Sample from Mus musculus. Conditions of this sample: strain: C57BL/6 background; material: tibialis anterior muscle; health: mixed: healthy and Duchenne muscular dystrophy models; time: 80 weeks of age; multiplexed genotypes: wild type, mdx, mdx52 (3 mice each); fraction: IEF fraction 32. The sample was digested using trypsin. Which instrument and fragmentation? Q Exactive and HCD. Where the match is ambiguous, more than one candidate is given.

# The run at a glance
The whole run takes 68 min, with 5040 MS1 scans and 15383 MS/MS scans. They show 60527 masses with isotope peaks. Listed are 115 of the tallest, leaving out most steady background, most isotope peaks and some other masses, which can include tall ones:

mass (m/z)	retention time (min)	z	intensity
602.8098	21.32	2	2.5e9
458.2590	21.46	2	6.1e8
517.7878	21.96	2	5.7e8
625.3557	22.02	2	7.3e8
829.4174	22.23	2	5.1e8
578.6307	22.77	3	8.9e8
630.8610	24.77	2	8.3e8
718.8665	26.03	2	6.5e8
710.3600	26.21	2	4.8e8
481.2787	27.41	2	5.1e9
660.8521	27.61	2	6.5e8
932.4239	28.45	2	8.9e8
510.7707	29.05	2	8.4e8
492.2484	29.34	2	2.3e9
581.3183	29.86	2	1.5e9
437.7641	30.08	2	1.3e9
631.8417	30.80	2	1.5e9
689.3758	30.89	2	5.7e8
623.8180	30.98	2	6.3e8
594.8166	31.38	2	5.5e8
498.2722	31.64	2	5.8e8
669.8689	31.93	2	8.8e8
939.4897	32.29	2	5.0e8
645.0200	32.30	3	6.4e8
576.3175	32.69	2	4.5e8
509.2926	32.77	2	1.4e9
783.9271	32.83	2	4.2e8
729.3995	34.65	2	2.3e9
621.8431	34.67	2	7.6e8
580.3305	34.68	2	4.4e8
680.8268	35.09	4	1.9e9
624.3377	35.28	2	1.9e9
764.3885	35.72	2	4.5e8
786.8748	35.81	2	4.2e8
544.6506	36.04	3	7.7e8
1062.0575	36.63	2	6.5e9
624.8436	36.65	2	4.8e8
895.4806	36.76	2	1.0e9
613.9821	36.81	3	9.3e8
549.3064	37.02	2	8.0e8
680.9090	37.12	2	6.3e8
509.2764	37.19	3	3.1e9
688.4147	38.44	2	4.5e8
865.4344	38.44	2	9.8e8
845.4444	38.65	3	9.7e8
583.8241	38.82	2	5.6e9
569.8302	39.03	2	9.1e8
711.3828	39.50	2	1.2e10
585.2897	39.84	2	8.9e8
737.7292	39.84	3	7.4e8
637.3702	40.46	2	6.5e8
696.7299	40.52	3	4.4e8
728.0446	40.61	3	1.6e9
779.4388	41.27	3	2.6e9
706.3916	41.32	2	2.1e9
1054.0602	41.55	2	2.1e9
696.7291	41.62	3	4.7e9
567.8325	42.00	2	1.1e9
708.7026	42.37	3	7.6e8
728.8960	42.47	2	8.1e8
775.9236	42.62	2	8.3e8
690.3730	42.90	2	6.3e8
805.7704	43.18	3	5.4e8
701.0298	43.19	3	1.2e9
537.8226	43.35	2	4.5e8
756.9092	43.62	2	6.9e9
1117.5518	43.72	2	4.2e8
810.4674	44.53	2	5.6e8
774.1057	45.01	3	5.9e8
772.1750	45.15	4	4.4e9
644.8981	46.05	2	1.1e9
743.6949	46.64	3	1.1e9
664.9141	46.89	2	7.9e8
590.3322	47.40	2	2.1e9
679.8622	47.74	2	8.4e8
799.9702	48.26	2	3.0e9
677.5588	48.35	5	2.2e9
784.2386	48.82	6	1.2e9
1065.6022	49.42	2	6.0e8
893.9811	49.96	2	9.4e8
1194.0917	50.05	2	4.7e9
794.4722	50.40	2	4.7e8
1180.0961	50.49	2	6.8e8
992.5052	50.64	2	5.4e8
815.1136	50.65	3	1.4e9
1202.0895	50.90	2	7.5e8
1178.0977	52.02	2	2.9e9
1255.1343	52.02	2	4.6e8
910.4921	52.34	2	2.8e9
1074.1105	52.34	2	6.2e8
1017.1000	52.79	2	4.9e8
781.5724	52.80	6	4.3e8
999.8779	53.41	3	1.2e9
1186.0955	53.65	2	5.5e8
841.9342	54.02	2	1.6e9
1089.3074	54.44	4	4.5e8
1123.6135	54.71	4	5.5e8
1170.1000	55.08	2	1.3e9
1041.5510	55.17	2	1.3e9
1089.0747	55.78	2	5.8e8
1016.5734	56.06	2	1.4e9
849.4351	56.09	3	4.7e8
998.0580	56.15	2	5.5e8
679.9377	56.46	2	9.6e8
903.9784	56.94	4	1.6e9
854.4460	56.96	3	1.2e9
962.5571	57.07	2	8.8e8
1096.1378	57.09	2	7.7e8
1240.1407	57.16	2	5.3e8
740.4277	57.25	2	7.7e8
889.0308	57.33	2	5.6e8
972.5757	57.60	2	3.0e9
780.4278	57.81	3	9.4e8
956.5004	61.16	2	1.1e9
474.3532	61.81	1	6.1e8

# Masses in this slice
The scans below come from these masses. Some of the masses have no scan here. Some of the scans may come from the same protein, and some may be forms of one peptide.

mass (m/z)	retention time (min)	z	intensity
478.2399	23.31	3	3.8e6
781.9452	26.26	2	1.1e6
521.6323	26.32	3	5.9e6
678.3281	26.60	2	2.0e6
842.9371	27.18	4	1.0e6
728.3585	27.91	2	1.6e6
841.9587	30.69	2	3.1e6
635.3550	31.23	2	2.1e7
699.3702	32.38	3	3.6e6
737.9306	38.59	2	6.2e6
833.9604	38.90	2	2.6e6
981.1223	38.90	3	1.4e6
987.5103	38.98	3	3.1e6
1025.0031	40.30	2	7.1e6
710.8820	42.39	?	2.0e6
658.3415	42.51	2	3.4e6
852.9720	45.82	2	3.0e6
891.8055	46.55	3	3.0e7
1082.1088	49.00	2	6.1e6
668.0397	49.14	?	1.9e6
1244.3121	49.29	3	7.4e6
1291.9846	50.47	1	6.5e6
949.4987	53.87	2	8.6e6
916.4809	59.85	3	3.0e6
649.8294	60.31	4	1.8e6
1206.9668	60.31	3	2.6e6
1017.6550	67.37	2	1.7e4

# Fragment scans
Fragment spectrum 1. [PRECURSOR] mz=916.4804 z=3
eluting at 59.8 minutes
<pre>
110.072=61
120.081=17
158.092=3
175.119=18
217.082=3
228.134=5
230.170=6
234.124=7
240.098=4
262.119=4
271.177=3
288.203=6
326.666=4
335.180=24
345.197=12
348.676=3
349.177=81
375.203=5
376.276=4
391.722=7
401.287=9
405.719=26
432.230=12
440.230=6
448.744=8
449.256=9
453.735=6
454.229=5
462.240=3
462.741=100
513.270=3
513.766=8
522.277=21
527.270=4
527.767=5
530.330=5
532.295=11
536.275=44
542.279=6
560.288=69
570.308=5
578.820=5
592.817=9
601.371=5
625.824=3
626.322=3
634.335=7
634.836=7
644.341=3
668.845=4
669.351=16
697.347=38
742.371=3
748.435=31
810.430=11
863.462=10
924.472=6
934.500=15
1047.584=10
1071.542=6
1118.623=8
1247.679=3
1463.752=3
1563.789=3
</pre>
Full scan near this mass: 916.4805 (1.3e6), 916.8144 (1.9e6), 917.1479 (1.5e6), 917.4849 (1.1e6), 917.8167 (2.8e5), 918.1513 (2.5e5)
Matched peaks: 110.072 is Imm-H | 120.081 is Imm-F | 158.092 is y1-NH3 | 175.119 is y1 | 217.082 is SE internal | 228.134 is LN internal | 230.170 is tag ion | 234.124 is NF-CO internal | 262.119 is NF internal | 271.177 is y2-NH3 | 288.203 is y2 | 345.197 is b1 | 349.177 is b4++ | 375.203 is LNF internal | 401.287 is y3 | 405.719 is b5++ | 432.230 is b2 | 453.735 is b6-H2O++ | 454.229 is b6-NH3++ | 462.741 is b6++ | 527.270 is b7-H2O++ | 527.767 is b7-NH3++ | 530.330 is y4 | 532.295 is a3 | 536.275 is b7++ | 542.279 is b3-H2O | 560.288 is b3 | 592.817 is b8++ | 601.371 is y5 | 634.335 is b9-H2O++ | 634.836 is b9-H2O++ M+1 | 669.351 is a4 | 697.347 is b4 | 742.371 is b11-H2O++ | 748.435 is y6 | 810.430 is b5 | 863.462 is y7 | 924.472 is b6 | 934.500 is y8 | 1047.584 is y9 | 1071.542 is b7 | 1118.623 is y10 | 1563.789 is y14
Peptide matches: {"[TMT6plex]-DSQHLNFLTSEQALADFAELIR": "99%"}

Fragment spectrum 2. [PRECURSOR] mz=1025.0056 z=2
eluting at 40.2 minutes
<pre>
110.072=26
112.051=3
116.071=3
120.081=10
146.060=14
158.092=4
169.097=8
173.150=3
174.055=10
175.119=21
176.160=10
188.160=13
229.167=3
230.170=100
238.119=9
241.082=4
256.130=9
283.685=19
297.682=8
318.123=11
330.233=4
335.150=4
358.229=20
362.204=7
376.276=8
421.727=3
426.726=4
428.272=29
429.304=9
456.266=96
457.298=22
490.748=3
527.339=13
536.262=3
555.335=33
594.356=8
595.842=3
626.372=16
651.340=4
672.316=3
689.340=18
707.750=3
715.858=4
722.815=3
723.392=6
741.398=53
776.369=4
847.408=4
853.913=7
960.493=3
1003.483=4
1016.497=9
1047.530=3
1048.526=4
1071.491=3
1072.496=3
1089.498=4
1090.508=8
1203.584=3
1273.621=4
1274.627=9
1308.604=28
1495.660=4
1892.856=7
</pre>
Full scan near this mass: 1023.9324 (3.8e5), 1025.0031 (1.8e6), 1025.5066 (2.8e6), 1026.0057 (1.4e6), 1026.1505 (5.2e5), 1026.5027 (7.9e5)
Matched peaks: 158.092 is y1-NH3 | 169.097 is PA internal | 175.119 is y1 | 230.170 is tag ion | 238.119 is ASP-H2O internal | 256.130 is ASP internal | 318.123 is y2-NH3 | 335.150 is y2 | 428.272 is a2 | 456.266 is b2 | 527.339 is a3 | 555.335 is b3 | 626.372 is b4 | 672.316 is y6-NH3 | 689.340 is y6 | 723.392 is b5-H2O | 741.398 is b5 | 776.369 is y7 | 847.408 is y8 | 960.493 is y9 | 1016.497 is parent-NH3++ | 1047.530 is y10 | 1071.491 is b8-H2O | 1072.496 is b8-H2O M+1 | 1273.621 is b10 | 1308.604 is y12
Peptide matches: {"[TMT6plex]-PEVADTC[Carbamidomethyl]SLASPASVC[Carbamidomethyl]R": "99%"}

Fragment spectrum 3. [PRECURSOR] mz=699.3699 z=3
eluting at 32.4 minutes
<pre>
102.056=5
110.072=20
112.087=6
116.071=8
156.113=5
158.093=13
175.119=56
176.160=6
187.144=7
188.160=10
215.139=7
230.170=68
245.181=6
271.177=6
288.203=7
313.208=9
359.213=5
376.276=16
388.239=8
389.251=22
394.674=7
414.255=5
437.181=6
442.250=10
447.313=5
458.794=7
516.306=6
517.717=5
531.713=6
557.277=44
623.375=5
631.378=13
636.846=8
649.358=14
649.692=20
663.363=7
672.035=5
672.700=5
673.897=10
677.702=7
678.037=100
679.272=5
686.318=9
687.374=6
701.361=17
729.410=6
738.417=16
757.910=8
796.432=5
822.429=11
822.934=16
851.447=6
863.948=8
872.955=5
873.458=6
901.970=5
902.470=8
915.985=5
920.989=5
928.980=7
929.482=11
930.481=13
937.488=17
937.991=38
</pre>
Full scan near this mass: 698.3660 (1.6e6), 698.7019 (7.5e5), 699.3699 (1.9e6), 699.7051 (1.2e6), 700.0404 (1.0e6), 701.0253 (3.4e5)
Matched peaks: 102.056 is Imm-E | 112.087 is Imm-R-NH3 | 158.093 is y1-NH3 | 175.119 is y1 | 230.170 is tag ion | 271.177 is y2-NH3 | 288.203 is y2 | 389.251 is y3 | 442.250 is b2-CH4SO | 557.277 is b3-CH4SO | 623.375 is y8++ | 631.378 is y5 | 673.897 is y9++ | 678.037 is parent-CH4SO+++ | 686.318 is b4-CH4SO | 729.410 is y10-H2O++ | 738.417 is y10++ | 851.447 is y12-H2O++
Peptide matches: {"[TMT6plex]-M[Oxidation]EDETQK[TMT6plex]ELETLR": "98%"}

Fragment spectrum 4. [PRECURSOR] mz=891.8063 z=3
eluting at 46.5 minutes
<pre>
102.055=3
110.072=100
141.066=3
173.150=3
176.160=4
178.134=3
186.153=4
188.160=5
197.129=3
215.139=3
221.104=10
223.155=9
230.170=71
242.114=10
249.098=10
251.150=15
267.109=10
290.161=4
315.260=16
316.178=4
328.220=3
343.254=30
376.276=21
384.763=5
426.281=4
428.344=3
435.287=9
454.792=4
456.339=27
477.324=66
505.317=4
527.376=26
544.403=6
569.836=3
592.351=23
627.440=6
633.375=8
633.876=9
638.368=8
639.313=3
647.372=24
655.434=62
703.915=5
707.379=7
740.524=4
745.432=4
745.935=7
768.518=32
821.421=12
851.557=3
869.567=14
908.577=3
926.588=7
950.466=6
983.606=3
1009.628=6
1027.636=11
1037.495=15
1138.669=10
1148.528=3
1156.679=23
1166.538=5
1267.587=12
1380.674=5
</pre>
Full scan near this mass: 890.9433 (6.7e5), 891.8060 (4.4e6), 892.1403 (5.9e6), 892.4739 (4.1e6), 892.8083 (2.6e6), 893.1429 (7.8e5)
Matched peaks: 102.055 is Imm-E | 110.072 is Imm-H | 197.129 is IT-H2O internal | 215.139 is IT internal | 223.155 is HL-CO internal | 230.170 is tag ion | 249.098 is EH-H2O internal | 251.150 is HL internal | 267.109 is EH internal | 315.260 is a1 | 343.254 is b1 | 376.276 is y1 | 428.344 is a2 | 456.339 is b2 | 477.324 is y2 | 527.376 is b3 | 592.351 is y3 | 627.440 is a4 | 638.368 is b10-H2O++ | 647.372 is b10++ | 655.434 is b4 | 703.915 is b11++ | 707.379 is y4 | 740.524 is a5 | 745.432 is b12-H2O++ | 768.518 is b5 | 821.421 is y5 | 851.557 is b6-H2O | 869.567 is b6 | 908.577 is b7-H2O | 926.588 is b7 | 950.466 is y6 | 1009.628 is b8-H2O | 1027.636 is b8 | 1037.495 is y7 | 1138.669 is b9-H2O | 1148.528 is y8-H2O | 1156.679 is b9 | 1166.538 is y8 | 1267.587 is y9 | 1380.674 is y10
Peptide matches: {"[TMT6plex]-ILAQITGTEHLTESENDN[Deamidated]TK[TMT6plex]": "99%"}

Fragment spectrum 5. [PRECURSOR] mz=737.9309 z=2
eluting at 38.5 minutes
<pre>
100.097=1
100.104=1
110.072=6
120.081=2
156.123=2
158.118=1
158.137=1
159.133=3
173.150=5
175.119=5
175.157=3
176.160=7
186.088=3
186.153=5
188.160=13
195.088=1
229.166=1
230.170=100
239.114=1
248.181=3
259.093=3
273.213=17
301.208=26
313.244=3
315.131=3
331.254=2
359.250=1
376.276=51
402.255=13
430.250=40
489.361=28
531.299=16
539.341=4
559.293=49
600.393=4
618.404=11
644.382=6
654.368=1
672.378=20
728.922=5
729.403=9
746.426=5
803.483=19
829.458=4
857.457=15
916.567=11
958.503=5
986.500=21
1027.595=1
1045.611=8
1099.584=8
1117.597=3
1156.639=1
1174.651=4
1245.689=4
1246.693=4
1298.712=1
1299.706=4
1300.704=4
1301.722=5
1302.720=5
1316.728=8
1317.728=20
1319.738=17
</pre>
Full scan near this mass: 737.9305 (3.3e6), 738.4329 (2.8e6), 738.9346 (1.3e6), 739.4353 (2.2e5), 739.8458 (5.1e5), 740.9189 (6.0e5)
Matched peaks: 186.088 is GQ internal | 230.170 is tag ion | 259.093 is EE internal | 273.213 is a1 | 301.208 is b1 | 315.131 is GQE internal | 359.250 is y1-NH3 | 376.276 is y1 | 402.255 is a2 | 430.250 is b2 | 489.361 is y2 | 531.299 is a3 | 559.293 is b3 | 600.393 is y3-H2O | 618.404 is y3 | 644.382 is a4 | 654.368 is b4-H2O | 672.378 is b4 | 728.922 is parent-H2O++ | 729.403 is b5 | 803.483 is y5 | 829.458 is a6 | 857.457 is b6 | 916.567 is y6 | 958.503 is a7 | 986.500 is b7 | 1027.595 is y7-H2O | 1045.611 is y7 | 1099.584 is b8 | 1156.639 is y8-H2O | 1174.651 is y8
Peptide matches: {"[TMT6plex]-AEELGQELK[TMT6plex]": "99%"}

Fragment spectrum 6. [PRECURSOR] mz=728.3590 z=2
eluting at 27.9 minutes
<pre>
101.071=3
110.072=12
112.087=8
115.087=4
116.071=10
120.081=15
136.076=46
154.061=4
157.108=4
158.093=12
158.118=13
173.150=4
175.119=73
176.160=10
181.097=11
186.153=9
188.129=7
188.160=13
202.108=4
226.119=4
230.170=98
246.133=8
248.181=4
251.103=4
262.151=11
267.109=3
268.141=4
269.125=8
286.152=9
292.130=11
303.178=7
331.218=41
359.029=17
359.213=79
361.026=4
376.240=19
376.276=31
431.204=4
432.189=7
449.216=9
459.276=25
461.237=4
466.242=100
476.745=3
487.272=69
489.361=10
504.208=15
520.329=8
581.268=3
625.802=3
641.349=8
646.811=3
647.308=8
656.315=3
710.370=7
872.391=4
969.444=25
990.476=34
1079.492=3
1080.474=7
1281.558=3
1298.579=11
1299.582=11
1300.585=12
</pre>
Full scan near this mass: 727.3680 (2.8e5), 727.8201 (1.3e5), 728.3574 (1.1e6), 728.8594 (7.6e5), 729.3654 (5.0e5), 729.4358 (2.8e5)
Matched peaks: 101.071 is Imm-Q | 112.087 is Imm-R-NH3 | 120.081 is Imm-F | 136.076 is Imm-Y | 157.108 is y1-H2O | 158.093 is y1-NH3 | 175.119 is y1 | 226.119 is QP internal | 230.170 is tag ion | 286.152 is y2-NH3 | 292.130 is YQ internal | 303.178 is y2 | 331.218 is a1 | 359.213 is b1 | 449.216 is y3-NH3 | 459.276 is a2 | 466.242 is y3 | 487.272 is b2 | 504.208 is PGSFD internal | 581.268 is y4 | 641.349 is b4 | 710.370 is b5-H2O | 872.391 is y7 | 969.444 is y8 | 990.476 is b7 | 1079.492 is y9-H2O | 1080.474 is y9-NH3
Peptide matches: {"[TMT6plex]-EQPGSFDYQR": "99%"}

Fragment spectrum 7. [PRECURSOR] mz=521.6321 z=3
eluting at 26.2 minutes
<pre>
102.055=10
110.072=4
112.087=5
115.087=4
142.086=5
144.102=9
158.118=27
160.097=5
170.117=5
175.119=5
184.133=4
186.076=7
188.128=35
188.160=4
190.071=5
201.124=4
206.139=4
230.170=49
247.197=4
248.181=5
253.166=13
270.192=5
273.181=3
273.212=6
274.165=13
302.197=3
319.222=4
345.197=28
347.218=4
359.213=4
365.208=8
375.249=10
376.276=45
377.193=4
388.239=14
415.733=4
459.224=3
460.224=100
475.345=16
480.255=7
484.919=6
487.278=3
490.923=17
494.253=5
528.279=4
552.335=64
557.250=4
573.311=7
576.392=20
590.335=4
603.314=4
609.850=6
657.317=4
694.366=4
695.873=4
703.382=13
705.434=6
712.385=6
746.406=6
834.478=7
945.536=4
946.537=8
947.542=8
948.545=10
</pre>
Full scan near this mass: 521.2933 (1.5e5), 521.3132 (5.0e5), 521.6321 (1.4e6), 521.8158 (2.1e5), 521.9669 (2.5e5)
Matched peaks: 102.055 is Imm-E | 112.087 is Imm-R-NH3 | 201.124 is TV internal | 230.170 is tag ion | 270.192 is LR internal | 345.197 is b1 | 365.208 is b4++ | 376.276 is y1 | 460.224 is b2 | 475.345 is y2 | 487.278 is y6-NH3++ | 494.253 is b6++ | 528.279 is LREE internal | 552.335 is y7++ | 573.311 is b3 | 576.392 is y3 | 609.850 is y8++ | 705.434 is y4 | 712.385 is b4-NH3 | 834.478 is y5
Peptide matches: {"[TMT6plex]-DDLREETVK[TMT6plex]": "99%"}

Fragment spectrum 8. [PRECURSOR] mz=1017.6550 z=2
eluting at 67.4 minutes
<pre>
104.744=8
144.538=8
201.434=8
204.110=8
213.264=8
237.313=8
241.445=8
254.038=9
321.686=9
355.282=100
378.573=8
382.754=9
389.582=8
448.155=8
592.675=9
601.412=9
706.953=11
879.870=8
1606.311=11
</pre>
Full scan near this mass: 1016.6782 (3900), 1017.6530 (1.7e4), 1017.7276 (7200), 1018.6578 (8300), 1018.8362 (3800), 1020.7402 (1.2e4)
Matched peaks: nothing assigned
Peptide matches: none found

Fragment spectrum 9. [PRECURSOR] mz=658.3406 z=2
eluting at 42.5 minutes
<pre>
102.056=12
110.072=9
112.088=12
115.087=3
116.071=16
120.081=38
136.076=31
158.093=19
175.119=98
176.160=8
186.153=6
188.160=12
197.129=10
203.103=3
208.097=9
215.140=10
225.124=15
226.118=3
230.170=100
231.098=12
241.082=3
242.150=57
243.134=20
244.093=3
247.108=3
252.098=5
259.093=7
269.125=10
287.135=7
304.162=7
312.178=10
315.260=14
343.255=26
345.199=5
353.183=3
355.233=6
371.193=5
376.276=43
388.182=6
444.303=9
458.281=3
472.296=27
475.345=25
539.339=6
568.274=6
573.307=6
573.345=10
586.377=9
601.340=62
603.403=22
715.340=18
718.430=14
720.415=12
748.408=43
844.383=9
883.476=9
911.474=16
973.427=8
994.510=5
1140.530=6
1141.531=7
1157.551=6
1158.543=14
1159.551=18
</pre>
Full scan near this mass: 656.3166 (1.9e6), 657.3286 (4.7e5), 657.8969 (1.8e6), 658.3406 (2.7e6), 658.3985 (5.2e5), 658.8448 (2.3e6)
Matched peaks: 102.056 is Imm-E | 112.088 is Imm-R-NH3 | 120.081 is Imm-F | 136.076 is Imm-Y | 158.093 is y1-NH3 | 175.119 is y1 | 203.103 is TE-CO internal | 230.170 is tag ion | 231.098 is TE internal | 241.082 is EE-H2O internal | 259.093 is EE internal | 287.135 is y2-NH3 | 304.162 is y2 | 315.260 is a1 | 343.255 is b1 | 388.182 is y3-NH3 | 444.303 is a2 | 472.296 is b2 | 568.274 is y4 | 573.345 is a3 | 601.340 is b3 | 715.340 is y5 | 720.415 is a4 | 748.408 is b4 | 844.383 is y6 | 883.476 is a5 | 911.474 is b5 | 973.427 is y7 | 994.510 is b6-H2O
Peptide matches: {"[TMT6plex]-LEEFYTER": "99%"}

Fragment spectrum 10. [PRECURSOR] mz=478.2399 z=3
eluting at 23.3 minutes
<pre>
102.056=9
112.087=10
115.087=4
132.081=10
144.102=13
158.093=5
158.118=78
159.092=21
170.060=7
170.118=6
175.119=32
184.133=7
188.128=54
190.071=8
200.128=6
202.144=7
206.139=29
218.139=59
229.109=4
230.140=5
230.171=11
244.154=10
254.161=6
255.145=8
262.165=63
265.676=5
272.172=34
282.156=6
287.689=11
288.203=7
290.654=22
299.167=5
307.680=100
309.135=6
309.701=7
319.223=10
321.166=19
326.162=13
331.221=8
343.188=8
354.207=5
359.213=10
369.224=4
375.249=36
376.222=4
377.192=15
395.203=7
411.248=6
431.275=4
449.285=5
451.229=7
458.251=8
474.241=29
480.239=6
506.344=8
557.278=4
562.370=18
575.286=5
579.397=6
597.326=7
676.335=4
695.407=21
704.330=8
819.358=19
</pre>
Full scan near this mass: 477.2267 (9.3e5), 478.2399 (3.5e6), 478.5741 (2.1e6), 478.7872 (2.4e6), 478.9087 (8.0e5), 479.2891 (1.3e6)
Matched peaks: 102.056 is Imm-E | 112.087 is Imm-R-NH3 | 158.093 is y1-NH3 | 159.092 is Imm-W | 175.119 is y1 | 230.171 is tag ion | 254.161 is y2-H2O | 255.145 is y2-NH3 | 272.172 is y2 | 299.167 is y4-NH3++ | 307.680 is y4++ | 331.221 is a1 | 359.213 is b1 | 411.248 is y3-NH3 | 474.241 is b2 | 480.239 is y7++ | 557.278 is b3-H2O | 575.286 is b3 | 597.326 is y4-NH3 | 676.335 is a4 | 704.330 is b4 | 819.358 is b5
Peptide matches: {"[TMT6plex]-EDTEDWRPR": "99%"}

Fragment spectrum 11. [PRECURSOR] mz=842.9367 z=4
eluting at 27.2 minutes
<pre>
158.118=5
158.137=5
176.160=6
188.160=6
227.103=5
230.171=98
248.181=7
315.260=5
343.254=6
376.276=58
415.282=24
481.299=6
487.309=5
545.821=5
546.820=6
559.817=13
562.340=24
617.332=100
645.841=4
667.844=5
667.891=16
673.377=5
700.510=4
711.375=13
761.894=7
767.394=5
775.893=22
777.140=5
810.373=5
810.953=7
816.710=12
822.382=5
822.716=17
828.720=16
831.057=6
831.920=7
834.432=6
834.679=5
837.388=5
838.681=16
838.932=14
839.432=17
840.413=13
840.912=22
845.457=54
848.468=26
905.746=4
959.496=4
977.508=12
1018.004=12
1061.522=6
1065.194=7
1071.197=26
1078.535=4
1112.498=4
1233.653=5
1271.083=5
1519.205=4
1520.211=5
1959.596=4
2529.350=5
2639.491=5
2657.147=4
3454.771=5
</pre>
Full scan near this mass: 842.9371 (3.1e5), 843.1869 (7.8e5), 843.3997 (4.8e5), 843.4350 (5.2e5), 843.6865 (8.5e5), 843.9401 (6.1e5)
Matched peaks: 227.103 is EP internal | 230.171 is tag ion | 315.260 is a1 | 343.254 is b1 | 376.276 is y1 | 415.282 is b3++ | 487.309 is y2-H2O | 559.817 is b5++ | 562.340 is y3 | 617.332 is b6++ | 667.891 is y8++ | 673.377 is y4-NH3 | 700.510 is b2 | 711.375 is b8++ | 775.893 is b9++ | 838.681 is parent-NH3++++ | 838.932 is parent-NH3++++ M+1 | 840.413 is b10++ | 840.912 is b10++ M+1 | 845.457 is y11++ | 848.468 is y6 | 959.496 is y7-H2O | 977.508 is y7 | 1018.004 is y14++ | 1233.653 is b6
Peptide matches: {"[TMT6plex]-LK[TMT6plex]EC[Carbamidomethyl]EDTSEEPEEK[TMT6plex]EGTQGEK[TMT6plex]": "99%"}

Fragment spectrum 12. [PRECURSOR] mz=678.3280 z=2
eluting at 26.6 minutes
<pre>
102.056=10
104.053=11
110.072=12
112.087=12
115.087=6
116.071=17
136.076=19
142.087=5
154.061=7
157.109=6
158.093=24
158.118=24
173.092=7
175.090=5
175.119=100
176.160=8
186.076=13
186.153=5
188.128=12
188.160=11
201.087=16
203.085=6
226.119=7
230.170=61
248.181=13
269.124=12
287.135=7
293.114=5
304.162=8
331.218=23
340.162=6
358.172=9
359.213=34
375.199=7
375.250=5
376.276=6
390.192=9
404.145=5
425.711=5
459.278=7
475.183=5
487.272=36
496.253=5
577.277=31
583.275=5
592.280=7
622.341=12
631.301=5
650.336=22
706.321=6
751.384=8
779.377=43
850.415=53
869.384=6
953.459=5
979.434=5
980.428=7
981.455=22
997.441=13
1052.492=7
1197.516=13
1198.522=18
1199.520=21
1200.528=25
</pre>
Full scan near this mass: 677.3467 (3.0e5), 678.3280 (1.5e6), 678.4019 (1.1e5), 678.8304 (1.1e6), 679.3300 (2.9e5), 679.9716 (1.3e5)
Matched peaks: 102.056 is Imm-E | 104.053 is Imm-M | 112.087 is Imm-R-NH3 | 136.076 is Imm-Y | 157.109 is y1-H2O | 158.093 is y1-NH3 | 173.092 is EA-CO internal | 175.090 is AM-CO internal | 175.119 is y1 | 201.087 is EA internal | 203.085 is AM internal | 230.170 is tag ion | 287.135 is y2-NH3 | 293.114 is YE internal | 304.162 is y2 | 331.218 is a1 | 358.172 is y3-NH3 | 359.213 is b1 | 375.199 is y3 | 459.278 is a2 | 487.272 is b2 | 577.277 is y5 | 622.341 is a3 | 650.336 is b3 | 706.321 is y6 | 751.384 is a4 | 779.377 is b4 | 850.415 is b5 | 869.384 is y7 | 953.459 is a6 | 979.434 is y8-H2O | 981.455 is b6 | 997.441 is y8 | 1052.492 is b7
Peptide matches: {"[TMT6plex]-EQYEAMAER": "99%"}

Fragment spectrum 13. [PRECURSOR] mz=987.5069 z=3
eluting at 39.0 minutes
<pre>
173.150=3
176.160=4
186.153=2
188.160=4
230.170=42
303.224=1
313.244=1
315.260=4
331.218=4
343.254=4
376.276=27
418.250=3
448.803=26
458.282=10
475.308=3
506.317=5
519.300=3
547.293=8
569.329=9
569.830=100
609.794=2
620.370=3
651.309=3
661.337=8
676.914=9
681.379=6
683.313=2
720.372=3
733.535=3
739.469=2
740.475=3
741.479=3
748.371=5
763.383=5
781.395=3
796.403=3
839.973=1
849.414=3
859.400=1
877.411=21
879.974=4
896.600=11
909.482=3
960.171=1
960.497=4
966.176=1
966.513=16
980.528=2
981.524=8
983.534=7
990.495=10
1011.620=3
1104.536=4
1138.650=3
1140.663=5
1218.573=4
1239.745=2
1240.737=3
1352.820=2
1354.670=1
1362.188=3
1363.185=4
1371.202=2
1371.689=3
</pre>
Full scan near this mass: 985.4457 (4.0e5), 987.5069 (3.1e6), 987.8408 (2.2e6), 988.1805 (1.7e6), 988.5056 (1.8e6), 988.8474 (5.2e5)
Matched peaks: 230.170 is tag ion | 303.224 is a1 | 331.218 is b1 | 376.276 is y1 | 418.250 is b2 | 448.803 is y3++ | 506.317 is y4++ | 519.300 is a3 | 547.293 is b3 | 620.370 is y6++ | 661.337 is b4 | 676.914 is y7++ | 720.372 is a5 | 733.535 is y2 | 748.371 is b5 | 849.414 is a6 | 859.400 is b6-H2O | 877.411 is b6 | 896.600 is y3 | 966.176 is parent-CH4SO+++ | 990.495 is b7 | 1011.620 is y4 | 1104.536 is b8 | 1140.663 is y5 | 1218.573 is b9 | 1239.745 is y6 | 1352.820 is y7
Peptide matches: {"[TMT6plex]-TSQ[Deamidated]NSELNNM[Oxidation]QDLVEDYK[TMT6plex]K[TMT6plex]": "90%", "[TMT6plex]-TSQN[Deamidated]SELNNM[Oxidation]QDLVEDYK[TMT6plex]K[TMT6plex]": "5%"}
The fragments leave the site open.

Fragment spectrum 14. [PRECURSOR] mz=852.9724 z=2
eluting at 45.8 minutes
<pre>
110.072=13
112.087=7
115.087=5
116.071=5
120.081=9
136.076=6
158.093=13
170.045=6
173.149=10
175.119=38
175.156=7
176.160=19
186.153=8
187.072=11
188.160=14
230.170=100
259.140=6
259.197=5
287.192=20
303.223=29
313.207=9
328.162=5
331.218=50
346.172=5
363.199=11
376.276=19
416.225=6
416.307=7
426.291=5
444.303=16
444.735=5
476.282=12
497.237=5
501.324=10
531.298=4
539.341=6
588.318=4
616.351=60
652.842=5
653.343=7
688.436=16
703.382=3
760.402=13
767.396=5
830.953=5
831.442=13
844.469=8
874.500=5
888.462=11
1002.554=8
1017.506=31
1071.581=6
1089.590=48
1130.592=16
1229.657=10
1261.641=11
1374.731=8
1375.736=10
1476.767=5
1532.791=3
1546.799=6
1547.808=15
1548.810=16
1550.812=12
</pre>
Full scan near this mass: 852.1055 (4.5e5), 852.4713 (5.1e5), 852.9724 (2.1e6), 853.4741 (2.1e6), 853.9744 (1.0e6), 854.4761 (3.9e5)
Matched peaks: 112.087 is Imm-R-NH3 | 158.093 is y1-NH3 | 175.119 is y1 | 187.072 is GE internal | 230.170 is tag ion | 259.140 is y2-NH3 | 303.223 is a1 | 331.218 is b1 | 346.172 is y3-NH3 | 363.199 is y3 | 416.307 is a2 | 426.291 is b2-H2O | 444.303 is b2 | 476.282 is y4 | 501.324 is b3 | 616.351 is b4 | 688.436 is y6 | 703.382 is b5 | 760.402 is b6 | 831.442 is b7 | 874.500 is y8 | 888.462 is b8 | 1002.554 is y10 | 1017.506 is b9 | 1071.581 is y11-H2O | 1089.590 is y11 | 1130.592 is b10 | 1229.657 is b11 | 1261.641 is y13 | 1374.731 is y14 | 1375.736 is y14 M+1
Peptide matches: {"[TMT6plex]-TLGDSGAGELVLSTR": "99%"}

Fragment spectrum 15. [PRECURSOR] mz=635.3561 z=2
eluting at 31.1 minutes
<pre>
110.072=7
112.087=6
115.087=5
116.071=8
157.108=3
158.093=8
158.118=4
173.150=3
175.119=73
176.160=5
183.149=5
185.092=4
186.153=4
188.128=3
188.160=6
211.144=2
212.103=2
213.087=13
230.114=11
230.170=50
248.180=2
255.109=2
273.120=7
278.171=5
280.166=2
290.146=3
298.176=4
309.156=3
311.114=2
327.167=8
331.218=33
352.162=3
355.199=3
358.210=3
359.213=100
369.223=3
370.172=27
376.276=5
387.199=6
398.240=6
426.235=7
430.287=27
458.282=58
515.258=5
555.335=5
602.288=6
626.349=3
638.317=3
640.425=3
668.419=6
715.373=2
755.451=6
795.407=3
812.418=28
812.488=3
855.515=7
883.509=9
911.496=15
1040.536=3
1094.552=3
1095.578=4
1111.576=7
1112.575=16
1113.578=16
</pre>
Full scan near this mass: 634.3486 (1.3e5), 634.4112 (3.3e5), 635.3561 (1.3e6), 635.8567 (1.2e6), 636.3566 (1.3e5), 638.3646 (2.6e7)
Matched peaks: 112.087 is Imm-R-NH3 | 157.108 is y1-H2O | 158.093 is y1-NH3 | 175.119 is y1 | 183.149 is PL-CO internal | 185.092 is PD-CO internal | 211.144 is PL internal | 213.087 is PD internal | 230.170 is tag ion | 273.120 is y2-NH3 | 280.166 is PLS-H2O internal | 290.146 is y2 | 298.176 is PLS internal | 331.218 is a1 | 355.199 is PLSG internal | 359.213 is b1 | 370.172 is y3-NH3 | 387.199 is y3 | 426.235 is PLSGA internal | 430.287 is a2 | 458.282 is b2 | 515.258 is y5 | 555.335 is b3 | 602.288 is y6 | 626.349 is parent-H2O++ | 640.425 is a4 | 668.419 is b4 | 715.373 is y7 | 755.451 is b5 | 795.407 is y8-NH3 | 855.515 is a7 | 883.509 is b7 | 911.496 is y9
Peptide matches: {"[TMT6plex]-EVPLSGAPDR": "99%"}

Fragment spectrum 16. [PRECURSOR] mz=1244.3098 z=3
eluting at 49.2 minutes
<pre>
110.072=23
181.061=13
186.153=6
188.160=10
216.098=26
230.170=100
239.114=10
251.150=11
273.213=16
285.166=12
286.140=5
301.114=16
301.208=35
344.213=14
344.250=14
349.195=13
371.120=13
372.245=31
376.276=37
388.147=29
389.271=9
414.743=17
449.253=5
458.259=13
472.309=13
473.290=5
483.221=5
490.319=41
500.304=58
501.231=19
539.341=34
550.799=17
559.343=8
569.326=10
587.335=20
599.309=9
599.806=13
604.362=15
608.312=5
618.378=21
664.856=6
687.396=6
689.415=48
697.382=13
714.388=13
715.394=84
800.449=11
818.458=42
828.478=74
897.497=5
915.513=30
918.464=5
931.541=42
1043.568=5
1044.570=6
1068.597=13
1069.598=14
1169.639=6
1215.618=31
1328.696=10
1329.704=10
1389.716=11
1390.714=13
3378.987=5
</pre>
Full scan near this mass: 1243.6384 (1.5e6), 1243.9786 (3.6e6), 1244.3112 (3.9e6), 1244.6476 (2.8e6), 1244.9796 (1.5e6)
Matched peaks: 110.072 is Imm-H | 230.170 is tag ion | 273.213 is a1 | 286.140 is IGD internal | 301.208 is b1 | 344.250 is a2 | 372.245 is b2 | 376.276 is y1 | 472.309 is y2-H2O | 473.290 is y2-NH3 | 490.319 is y2 | 618.378 is y3 | 689.415 is y4 | 800.449 is y5-H2O | 818.458 is y5 | 931.541 is y6 | 1068.597 is y7 | 1069.598 is y7 M+1 | 1169.639 is y8
Peptide matches: {"[TMT6plex]-AAIANLC[Carbamidomethyl]IGDLITAIDGEDTSSMTHLEAQNK[TMT6plex]": "90%"}

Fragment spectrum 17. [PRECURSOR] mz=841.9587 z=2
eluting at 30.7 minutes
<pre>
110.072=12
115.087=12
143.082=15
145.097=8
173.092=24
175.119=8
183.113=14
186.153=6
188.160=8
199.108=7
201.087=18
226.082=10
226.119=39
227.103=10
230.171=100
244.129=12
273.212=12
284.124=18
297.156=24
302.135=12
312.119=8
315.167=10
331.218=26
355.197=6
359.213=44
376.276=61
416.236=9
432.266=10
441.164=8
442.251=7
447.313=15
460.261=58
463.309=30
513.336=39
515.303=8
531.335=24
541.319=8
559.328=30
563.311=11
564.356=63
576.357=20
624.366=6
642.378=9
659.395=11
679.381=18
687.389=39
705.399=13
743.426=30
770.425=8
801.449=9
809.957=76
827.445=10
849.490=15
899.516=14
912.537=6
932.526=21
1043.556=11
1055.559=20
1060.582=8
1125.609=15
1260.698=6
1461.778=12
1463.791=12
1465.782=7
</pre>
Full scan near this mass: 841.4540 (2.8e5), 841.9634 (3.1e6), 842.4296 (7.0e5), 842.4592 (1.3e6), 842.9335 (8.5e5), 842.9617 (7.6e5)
Matched peaks: 230.171 is tag ion | 331.218 is a1 | 359.213 is b1 | 376.276 is y1 | 432.266 is a2 | 442.251 is b2-H2O | 460.261 is b2 | 463.309 is y2 | 531.335 is a3 | 541.319 is b3-H2O | 559.328 is b3 | 564.356 is y3 | 659.395 is a4 | 679.381 is y4 | 687.389 is b4 | 770.425 is b5-CH4SO | 809.957 is parent-CH4SO++ | 827.445 is b6-CH4SO | 849.490 is y6 | 932.526 is y7-CH4SO | 1055.559 is b8-CH4SO | 1060.582 is y8-CH4SO | 1260.698 is y10-CH4SO
Peptide matches: {"[TMT6plex]-ETVQM[Oxidation]GLDTSK[TMT6plex]": "99%"}

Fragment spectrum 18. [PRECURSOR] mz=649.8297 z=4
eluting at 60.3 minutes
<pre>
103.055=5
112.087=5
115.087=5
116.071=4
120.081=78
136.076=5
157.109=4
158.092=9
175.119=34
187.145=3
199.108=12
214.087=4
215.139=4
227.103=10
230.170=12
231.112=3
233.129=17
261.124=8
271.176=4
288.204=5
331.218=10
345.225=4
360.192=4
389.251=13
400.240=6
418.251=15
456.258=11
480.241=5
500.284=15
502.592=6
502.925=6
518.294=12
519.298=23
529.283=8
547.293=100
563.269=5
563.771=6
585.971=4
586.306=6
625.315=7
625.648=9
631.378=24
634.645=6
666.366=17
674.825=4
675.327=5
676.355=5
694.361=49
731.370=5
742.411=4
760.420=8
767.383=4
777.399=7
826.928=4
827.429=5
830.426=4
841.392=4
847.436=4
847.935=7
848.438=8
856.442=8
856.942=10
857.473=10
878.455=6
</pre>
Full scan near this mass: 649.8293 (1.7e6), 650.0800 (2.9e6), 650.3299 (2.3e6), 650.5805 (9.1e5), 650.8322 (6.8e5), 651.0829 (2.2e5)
Matched peaks: nothing assigned
Peptide matches: not identified

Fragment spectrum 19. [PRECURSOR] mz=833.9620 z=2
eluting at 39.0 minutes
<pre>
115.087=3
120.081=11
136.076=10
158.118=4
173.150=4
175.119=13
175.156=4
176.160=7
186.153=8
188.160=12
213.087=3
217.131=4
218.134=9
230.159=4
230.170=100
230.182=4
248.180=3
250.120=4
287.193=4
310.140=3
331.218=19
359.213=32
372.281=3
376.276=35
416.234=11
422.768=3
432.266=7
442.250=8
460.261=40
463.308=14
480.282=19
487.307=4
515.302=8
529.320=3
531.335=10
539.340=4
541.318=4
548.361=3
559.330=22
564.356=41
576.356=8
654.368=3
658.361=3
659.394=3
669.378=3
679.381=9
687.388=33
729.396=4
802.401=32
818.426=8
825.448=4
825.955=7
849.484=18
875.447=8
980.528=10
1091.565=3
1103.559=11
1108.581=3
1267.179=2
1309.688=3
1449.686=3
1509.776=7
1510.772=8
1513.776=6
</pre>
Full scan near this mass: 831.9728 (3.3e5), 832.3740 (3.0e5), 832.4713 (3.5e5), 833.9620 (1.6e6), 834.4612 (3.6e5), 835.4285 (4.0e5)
Against scan 17, this peptide measures about 15.99 Da lighter. Recurring here: that scan's b2, b3, b4, y1, y2, y3, y4 and y6.
Matched peaks: 230.170 is tag ion | 331.218 is a1 | 359.213 is b1 | 376.276 is y1 | 432.266 is a2 | 442.250 is b2-H2O | 460.261 is b2 | 463.308 is y2 | 531.335 is a3 | 541.318 is b3-H2O | 559.330 is b3 | 564.356 is y3 | 659.394 is a4 | 669.378 is b4-H2O | 679.381 is y4 | 687.388 is b4 | 818.426 is b5 | 825.448 is parent-NH3++ | 825.955 is parent-NH3++ M+1 | 849.484 is y6 | 875.447 is b6 | 980.528 is y7 | 1091.565 is y8-NH3 | 1103.559 is b8 | 1108.581 is y8
Peptide matches: {"[TMT6plex]-ETVQMGLDTSK[TMT6plex]": "99%"}

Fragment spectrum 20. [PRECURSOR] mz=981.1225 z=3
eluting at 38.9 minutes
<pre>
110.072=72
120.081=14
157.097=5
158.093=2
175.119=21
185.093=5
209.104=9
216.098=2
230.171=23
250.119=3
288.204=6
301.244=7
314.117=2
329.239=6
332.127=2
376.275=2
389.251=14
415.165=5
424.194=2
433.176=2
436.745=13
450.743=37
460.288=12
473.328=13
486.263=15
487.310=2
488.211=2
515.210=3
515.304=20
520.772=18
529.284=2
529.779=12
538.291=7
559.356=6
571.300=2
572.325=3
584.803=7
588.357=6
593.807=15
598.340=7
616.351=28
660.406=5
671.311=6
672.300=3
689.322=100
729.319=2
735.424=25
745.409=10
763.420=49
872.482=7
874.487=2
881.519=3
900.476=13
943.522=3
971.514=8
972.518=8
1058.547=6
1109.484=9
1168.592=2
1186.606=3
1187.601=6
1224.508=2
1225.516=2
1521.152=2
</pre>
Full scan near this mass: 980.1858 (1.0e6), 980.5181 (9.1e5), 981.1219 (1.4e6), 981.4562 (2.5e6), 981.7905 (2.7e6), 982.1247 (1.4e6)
Matched peaks: 110.072 is Imm-H | 120.081 is Imm-F | 157.097 is PS-CO internal | 158.093 is y1-NH3 | 175.119 is y1 | 185.093 is PS internal | 209.104 is HA internal | 216.098 is SQ internal | 230.171 is tag ion | 301.244 is a1 | 314.117 is PSM[Oxidation]-H2O internal | 329.239 is b1 | 332.127 is PSM[Oxidation] internal | 424.194 is HASQ internal | 433.176 is PSM[Oxidation]T internal | 450.743 is b6++ | 486.263 is b7++ | 487.310 is a3 | 488.211 is y4-NH3 | 515.210 is PSNSE internal | 515.304 is b3 | 520.772 is b8-H2O++ | 529.779 is b8++ | 584.803 is b9-H2O++ | 588.357 is a4 | 593.807 is b9++ | 598.340 is b4-H2O | 616.351 is b4 | 671.311 is y6-H2O | 672.300 is y6-NH3 | 689.322 is y6 | 735.424 is a5 | 745.409 is b5-H2O | 763.420 is b5 | 872.482 is a6 | 900.476 is b6 | 943.522 is a7 | 971.514 is b7 | 972.518 is b7 M+1 | 1058.547 is b8 | 1109.484 is y10 | 1168.592 is b9-H2O | 1186.606 is b9 | 1224.508 is y11 | 1225.516 is y11 M+1
Peptide matches: {"[TMT6plex]-VGETFHASQPSM[Oxidation]TVDGFTDPSNSER": "99%"}

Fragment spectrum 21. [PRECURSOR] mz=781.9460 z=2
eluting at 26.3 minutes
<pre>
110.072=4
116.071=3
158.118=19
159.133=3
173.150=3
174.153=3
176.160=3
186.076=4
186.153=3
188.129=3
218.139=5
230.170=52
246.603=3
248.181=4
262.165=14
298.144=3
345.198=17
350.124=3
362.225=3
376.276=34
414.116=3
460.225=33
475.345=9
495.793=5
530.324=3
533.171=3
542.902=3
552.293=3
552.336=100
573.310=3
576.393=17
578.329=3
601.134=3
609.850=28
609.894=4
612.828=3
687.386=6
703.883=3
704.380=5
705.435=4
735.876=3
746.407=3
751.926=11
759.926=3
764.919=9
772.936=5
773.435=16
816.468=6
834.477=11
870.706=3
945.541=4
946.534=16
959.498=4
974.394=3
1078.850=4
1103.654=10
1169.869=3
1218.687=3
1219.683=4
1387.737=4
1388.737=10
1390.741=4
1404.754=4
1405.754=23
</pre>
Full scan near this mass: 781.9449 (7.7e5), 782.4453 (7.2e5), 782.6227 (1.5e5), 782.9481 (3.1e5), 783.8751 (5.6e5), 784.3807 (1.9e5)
Same neutral mass as scan 7, in a different charge state and at about the same time. Shared peaks include that scan's b3, y1, y2, y3, y4, y5, y7++ and y8++.
Matched peaks: 230.170 is tag ion | 345.198 is b1 | 376.276 is y1 | 460.225 is b2 | 475.345 is y2 | 495.793 is y6++ | 552.336 is y7++ | 573.310 is b3 | 576.393 is y3 | 609.850 is y8++ | 705.435 is y4 | 772.936 is parent-H2O++ | 773.435 is parent-NH3++ | 816.468 is y5-H2O | 834.477 is y5 | 1103.654 is y7 | 1218.687 is y8 | 1219.683 is y8 M+1
Peptide matches: {"[TMT6plex]-DDLREETVK[TMT6plex]": "99%"}

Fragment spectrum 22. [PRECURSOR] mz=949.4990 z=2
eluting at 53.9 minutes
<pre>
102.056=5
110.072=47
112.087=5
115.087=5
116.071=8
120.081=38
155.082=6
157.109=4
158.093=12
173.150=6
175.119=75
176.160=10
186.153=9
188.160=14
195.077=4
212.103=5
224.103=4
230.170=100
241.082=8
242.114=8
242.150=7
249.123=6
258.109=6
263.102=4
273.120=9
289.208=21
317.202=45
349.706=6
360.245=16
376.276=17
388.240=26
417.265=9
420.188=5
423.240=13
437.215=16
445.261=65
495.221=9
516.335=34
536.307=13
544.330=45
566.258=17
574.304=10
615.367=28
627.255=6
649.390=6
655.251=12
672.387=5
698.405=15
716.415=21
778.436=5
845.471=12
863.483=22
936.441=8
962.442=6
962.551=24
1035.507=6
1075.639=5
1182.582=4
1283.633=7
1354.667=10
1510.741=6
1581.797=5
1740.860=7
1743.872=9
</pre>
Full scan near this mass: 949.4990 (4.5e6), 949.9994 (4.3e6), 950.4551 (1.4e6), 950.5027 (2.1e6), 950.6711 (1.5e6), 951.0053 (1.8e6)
Matched peaks: 102.056 is Imm-E | 112.087 is Imm-R-NH3 | 120.081 is Imm-F | 157.109 is y1-H2O | 158.093 is y1-NH3 | 175.119 is y1 | 230.170 is tag ion | 242.150 is LQ internal | 249.123 is TF internal | 258.109 is QE internal | 263.102 is FD internal | 273.120 is y2-NH3 | 289.208 is a1 | 317.202 is b1 | 360.245 is a2 | 388.240 is b2 | 417.265 is a3 | 420.188 is y3-NH3 | 437.215 is y3 | 445.261 is b3 | 516.335 is a4 | 544.330 is b4 | 566.258 is y4 | 615.367 is b5 | 698.405 is b6-H2O | 716.415 is b6 | 845.471 is b7-H2O | 863.483 is b7 | 936.441 is y7 | 962.551 is b8 | 1035.507 is y8 | 1075.639 is b9 | 1182.582 is y9 | 1283.633 is y10 | 1354.667 is y11 | 1581.797 is y14
Peptide matches: {"[TMT6plex]-SAGVATFVLQEEFDR": "50%", "[TMT6plex]-SAGVATFVIQEEFDR": "50%"}
The sequence fits with Ile and with Leu.

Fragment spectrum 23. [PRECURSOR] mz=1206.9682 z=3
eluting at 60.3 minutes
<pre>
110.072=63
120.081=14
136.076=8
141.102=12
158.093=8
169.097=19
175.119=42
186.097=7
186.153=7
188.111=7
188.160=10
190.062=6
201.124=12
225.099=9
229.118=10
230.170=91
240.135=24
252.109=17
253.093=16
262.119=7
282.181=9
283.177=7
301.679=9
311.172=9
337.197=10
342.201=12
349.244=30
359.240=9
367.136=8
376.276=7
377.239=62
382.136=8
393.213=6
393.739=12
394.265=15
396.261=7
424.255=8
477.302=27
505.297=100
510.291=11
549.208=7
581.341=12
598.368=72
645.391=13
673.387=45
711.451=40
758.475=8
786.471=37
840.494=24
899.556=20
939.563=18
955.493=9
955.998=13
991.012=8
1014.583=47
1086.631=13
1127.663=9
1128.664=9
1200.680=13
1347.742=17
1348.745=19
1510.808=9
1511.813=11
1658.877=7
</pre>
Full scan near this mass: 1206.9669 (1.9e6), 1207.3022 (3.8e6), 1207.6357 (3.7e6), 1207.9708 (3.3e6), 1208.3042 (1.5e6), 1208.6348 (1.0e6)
Matched peaks: 110.072 is Imm-H | 120.081 is Imm-F | 136.076 is Imm-Y | 141.102 is PA-CO internal | 158.093 is y1-NH3 | 169.097 is PA internal | 175.119 is y1 | 201.124 is LS internal | 225.099 is DH-CO internal | 229.118 is LD internal | 230.170 is tag ion | 240.135 is PAA internal | 252.109 is HN internal | 253.093 is DH internal | 262.119 is FN internal | 282.181 is PAL internal | 311.172 is PAAA internal | 342.201 is LLD internal | 349.244 is a1 | 359.240 is y3 | 367.136 is DHN internal | 377.239 is b1 | 382.136 is EDH internal | 424.255 is PAAAL internal | 477.302 is a2 | 505.297 is b2 | 510.291 is PALLD internal | 581.341 is y6-NH3 | 598.368 is y6 | 645.391 is a4 | 673.387 is b4 | 711.451 is y7 | 758.475 is a5 | 786.471 is b5 | 840.494 is y8 | 899.556 is b6 | 939.563 is y9 | 955.493 is b15++ | 955.998 is b15++ M+1 | 991.012 is b16++ | 1014.583 is b7 | 1086.631 is y10 | 1127.663 is b8 | 1128.664 is b8 M+1 | 1200.680 is y11 | 1347.742 is y12 | 1348.745 is y12 M+1 | 1510.808 is y13 | 1511.813 is y13 M+1 | 1658.877 is b13
Peptide matches: {"[TMT6plex]-FQPALLDLSTVEDHNAQYFNFVELPAAALR": "99%"}

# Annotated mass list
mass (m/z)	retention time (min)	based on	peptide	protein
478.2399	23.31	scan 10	[TMT6plex]-EDTEDWRPR	Pdlim5 (or a close relative)
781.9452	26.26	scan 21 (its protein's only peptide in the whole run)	[TMT6plex]-DDLREETVK[TMT6plex]	Lrrfip1 (or a close relative) (rests on one peptide)
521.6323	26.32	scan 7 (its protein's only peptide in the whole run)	[TMT6plex]-DDLREETVK[TMT6plex]	Lrrfip1 (or a close relative) (rests on one peptide)
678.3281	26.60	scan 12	[TMT6plex]-EQYEAMAER	-
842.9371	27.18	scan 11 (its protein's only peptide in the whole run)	[TMT6plex]-LK[TMT6plex]EC[Carbamidomethyl]EDTSEEPEEK[TMT6plex]EGTQGEK[TMT6plex]	Slc43a2 (rests on one peptide)
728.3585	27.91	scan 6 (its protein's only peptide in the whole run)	[TMT6plex]-EQPGSFDYQR	Dennd1a (rests on one peptide)
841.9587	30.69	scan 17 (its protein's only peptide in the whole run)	[TMT6plex]-ETVQM[Oxidation]GLDTSK[TMT6plex]	Plin4 (rests on one peptide)
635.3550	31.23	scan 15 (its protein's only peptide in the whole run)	[TMT6plex]-EVPLSGAPDR	Lmo7 (rests on one peptide)
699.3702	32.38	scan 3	[TMT6plex]-M[Oxidation]EDETQK[TMT6plex]ELETLR	Pitpnb
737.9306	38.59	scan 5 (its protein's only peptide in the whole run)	[TMT6plex]-AEELGQELK[TMT6plex]	Numa1 (rests on one peptide)
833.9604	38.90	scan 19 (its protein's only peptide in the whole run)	[TMT6plex]-ETVQMGLDTSK[TMT6plex]	Plin4 (rests on one peptide)
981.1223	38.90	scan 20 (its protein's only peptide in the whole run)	[TMT6plex]-VGETFHASQPSM[Oxidation]TVDGFTDPSNSER	Smad3 (rests on one peptide)
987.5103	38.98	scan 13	[TMT6plex]-TSQ[Deamidated]NSELNNM[Oxidation]QDLVEDYK[TMT6plex]K[TMT6plex] (site uncertain)	KRT2 of Homo sapiens (or a close relative), a contaminant
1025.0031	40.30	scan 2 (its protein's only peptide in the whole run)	[TMT6plex]-PEVADTC[Carbamidomethyl]SLASPASVC[Carbamidomethyl]R	Lta4h (rests on one peptide)
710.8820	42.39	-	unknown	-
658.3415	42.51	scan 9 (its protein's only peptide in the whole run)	[TMT6plex]-LEEFYTER	Dock6 (rests on one peptide)
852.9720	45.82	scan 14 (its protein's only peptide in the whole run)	[TMT6plex]-TLGDSGAGELVLSTR	Pdgfrb (rests on one peptide)
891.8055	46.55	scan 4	[TMT6plex]-ILAQITGTEHLTESENDN[Deamidated]TK[TMT6plex]	Pdlim5
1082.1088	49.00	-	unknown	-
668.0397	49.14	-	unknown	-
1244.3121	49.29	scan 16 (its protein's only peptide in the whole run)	[TMT6plex]-AAIANLC[Carbamidomethyl]IGDLITAIDGEDTSSMTHLEAQNK[TMT6plex]	Pdlim1 (rests on one peptide)
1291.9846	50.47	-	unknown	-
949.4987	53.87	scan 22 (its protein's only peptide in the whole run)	[TMT6plex]-SAGVATFVLQEEFDR (I or L uncertain)	Dpp8 (or a close relative) (rests on one peptide)
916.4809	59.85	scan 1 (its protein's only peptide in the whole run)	[TMT6plex]-DSQHLNFLTSEQALADFAELIR	Prcp (rests on one peptide)
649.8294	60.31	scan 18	unknown	-
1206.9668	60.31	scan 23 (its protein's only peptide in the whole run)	[TMT6plex]-FQPALLDLSTVEDHNAQYFNFVELPAAALR	Pomgnt2 (rests on one peptide)
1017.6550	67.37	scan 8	unknown	-

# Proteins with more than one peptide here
- Scans 4 and 10: 2 peptides of PDZ and LIM domain protein 5 (Pdlim5, Q8CI51). These scans cover residues 266-274 and 285-304 of its 591 residues. 1 of the peptides could also come from a close relative.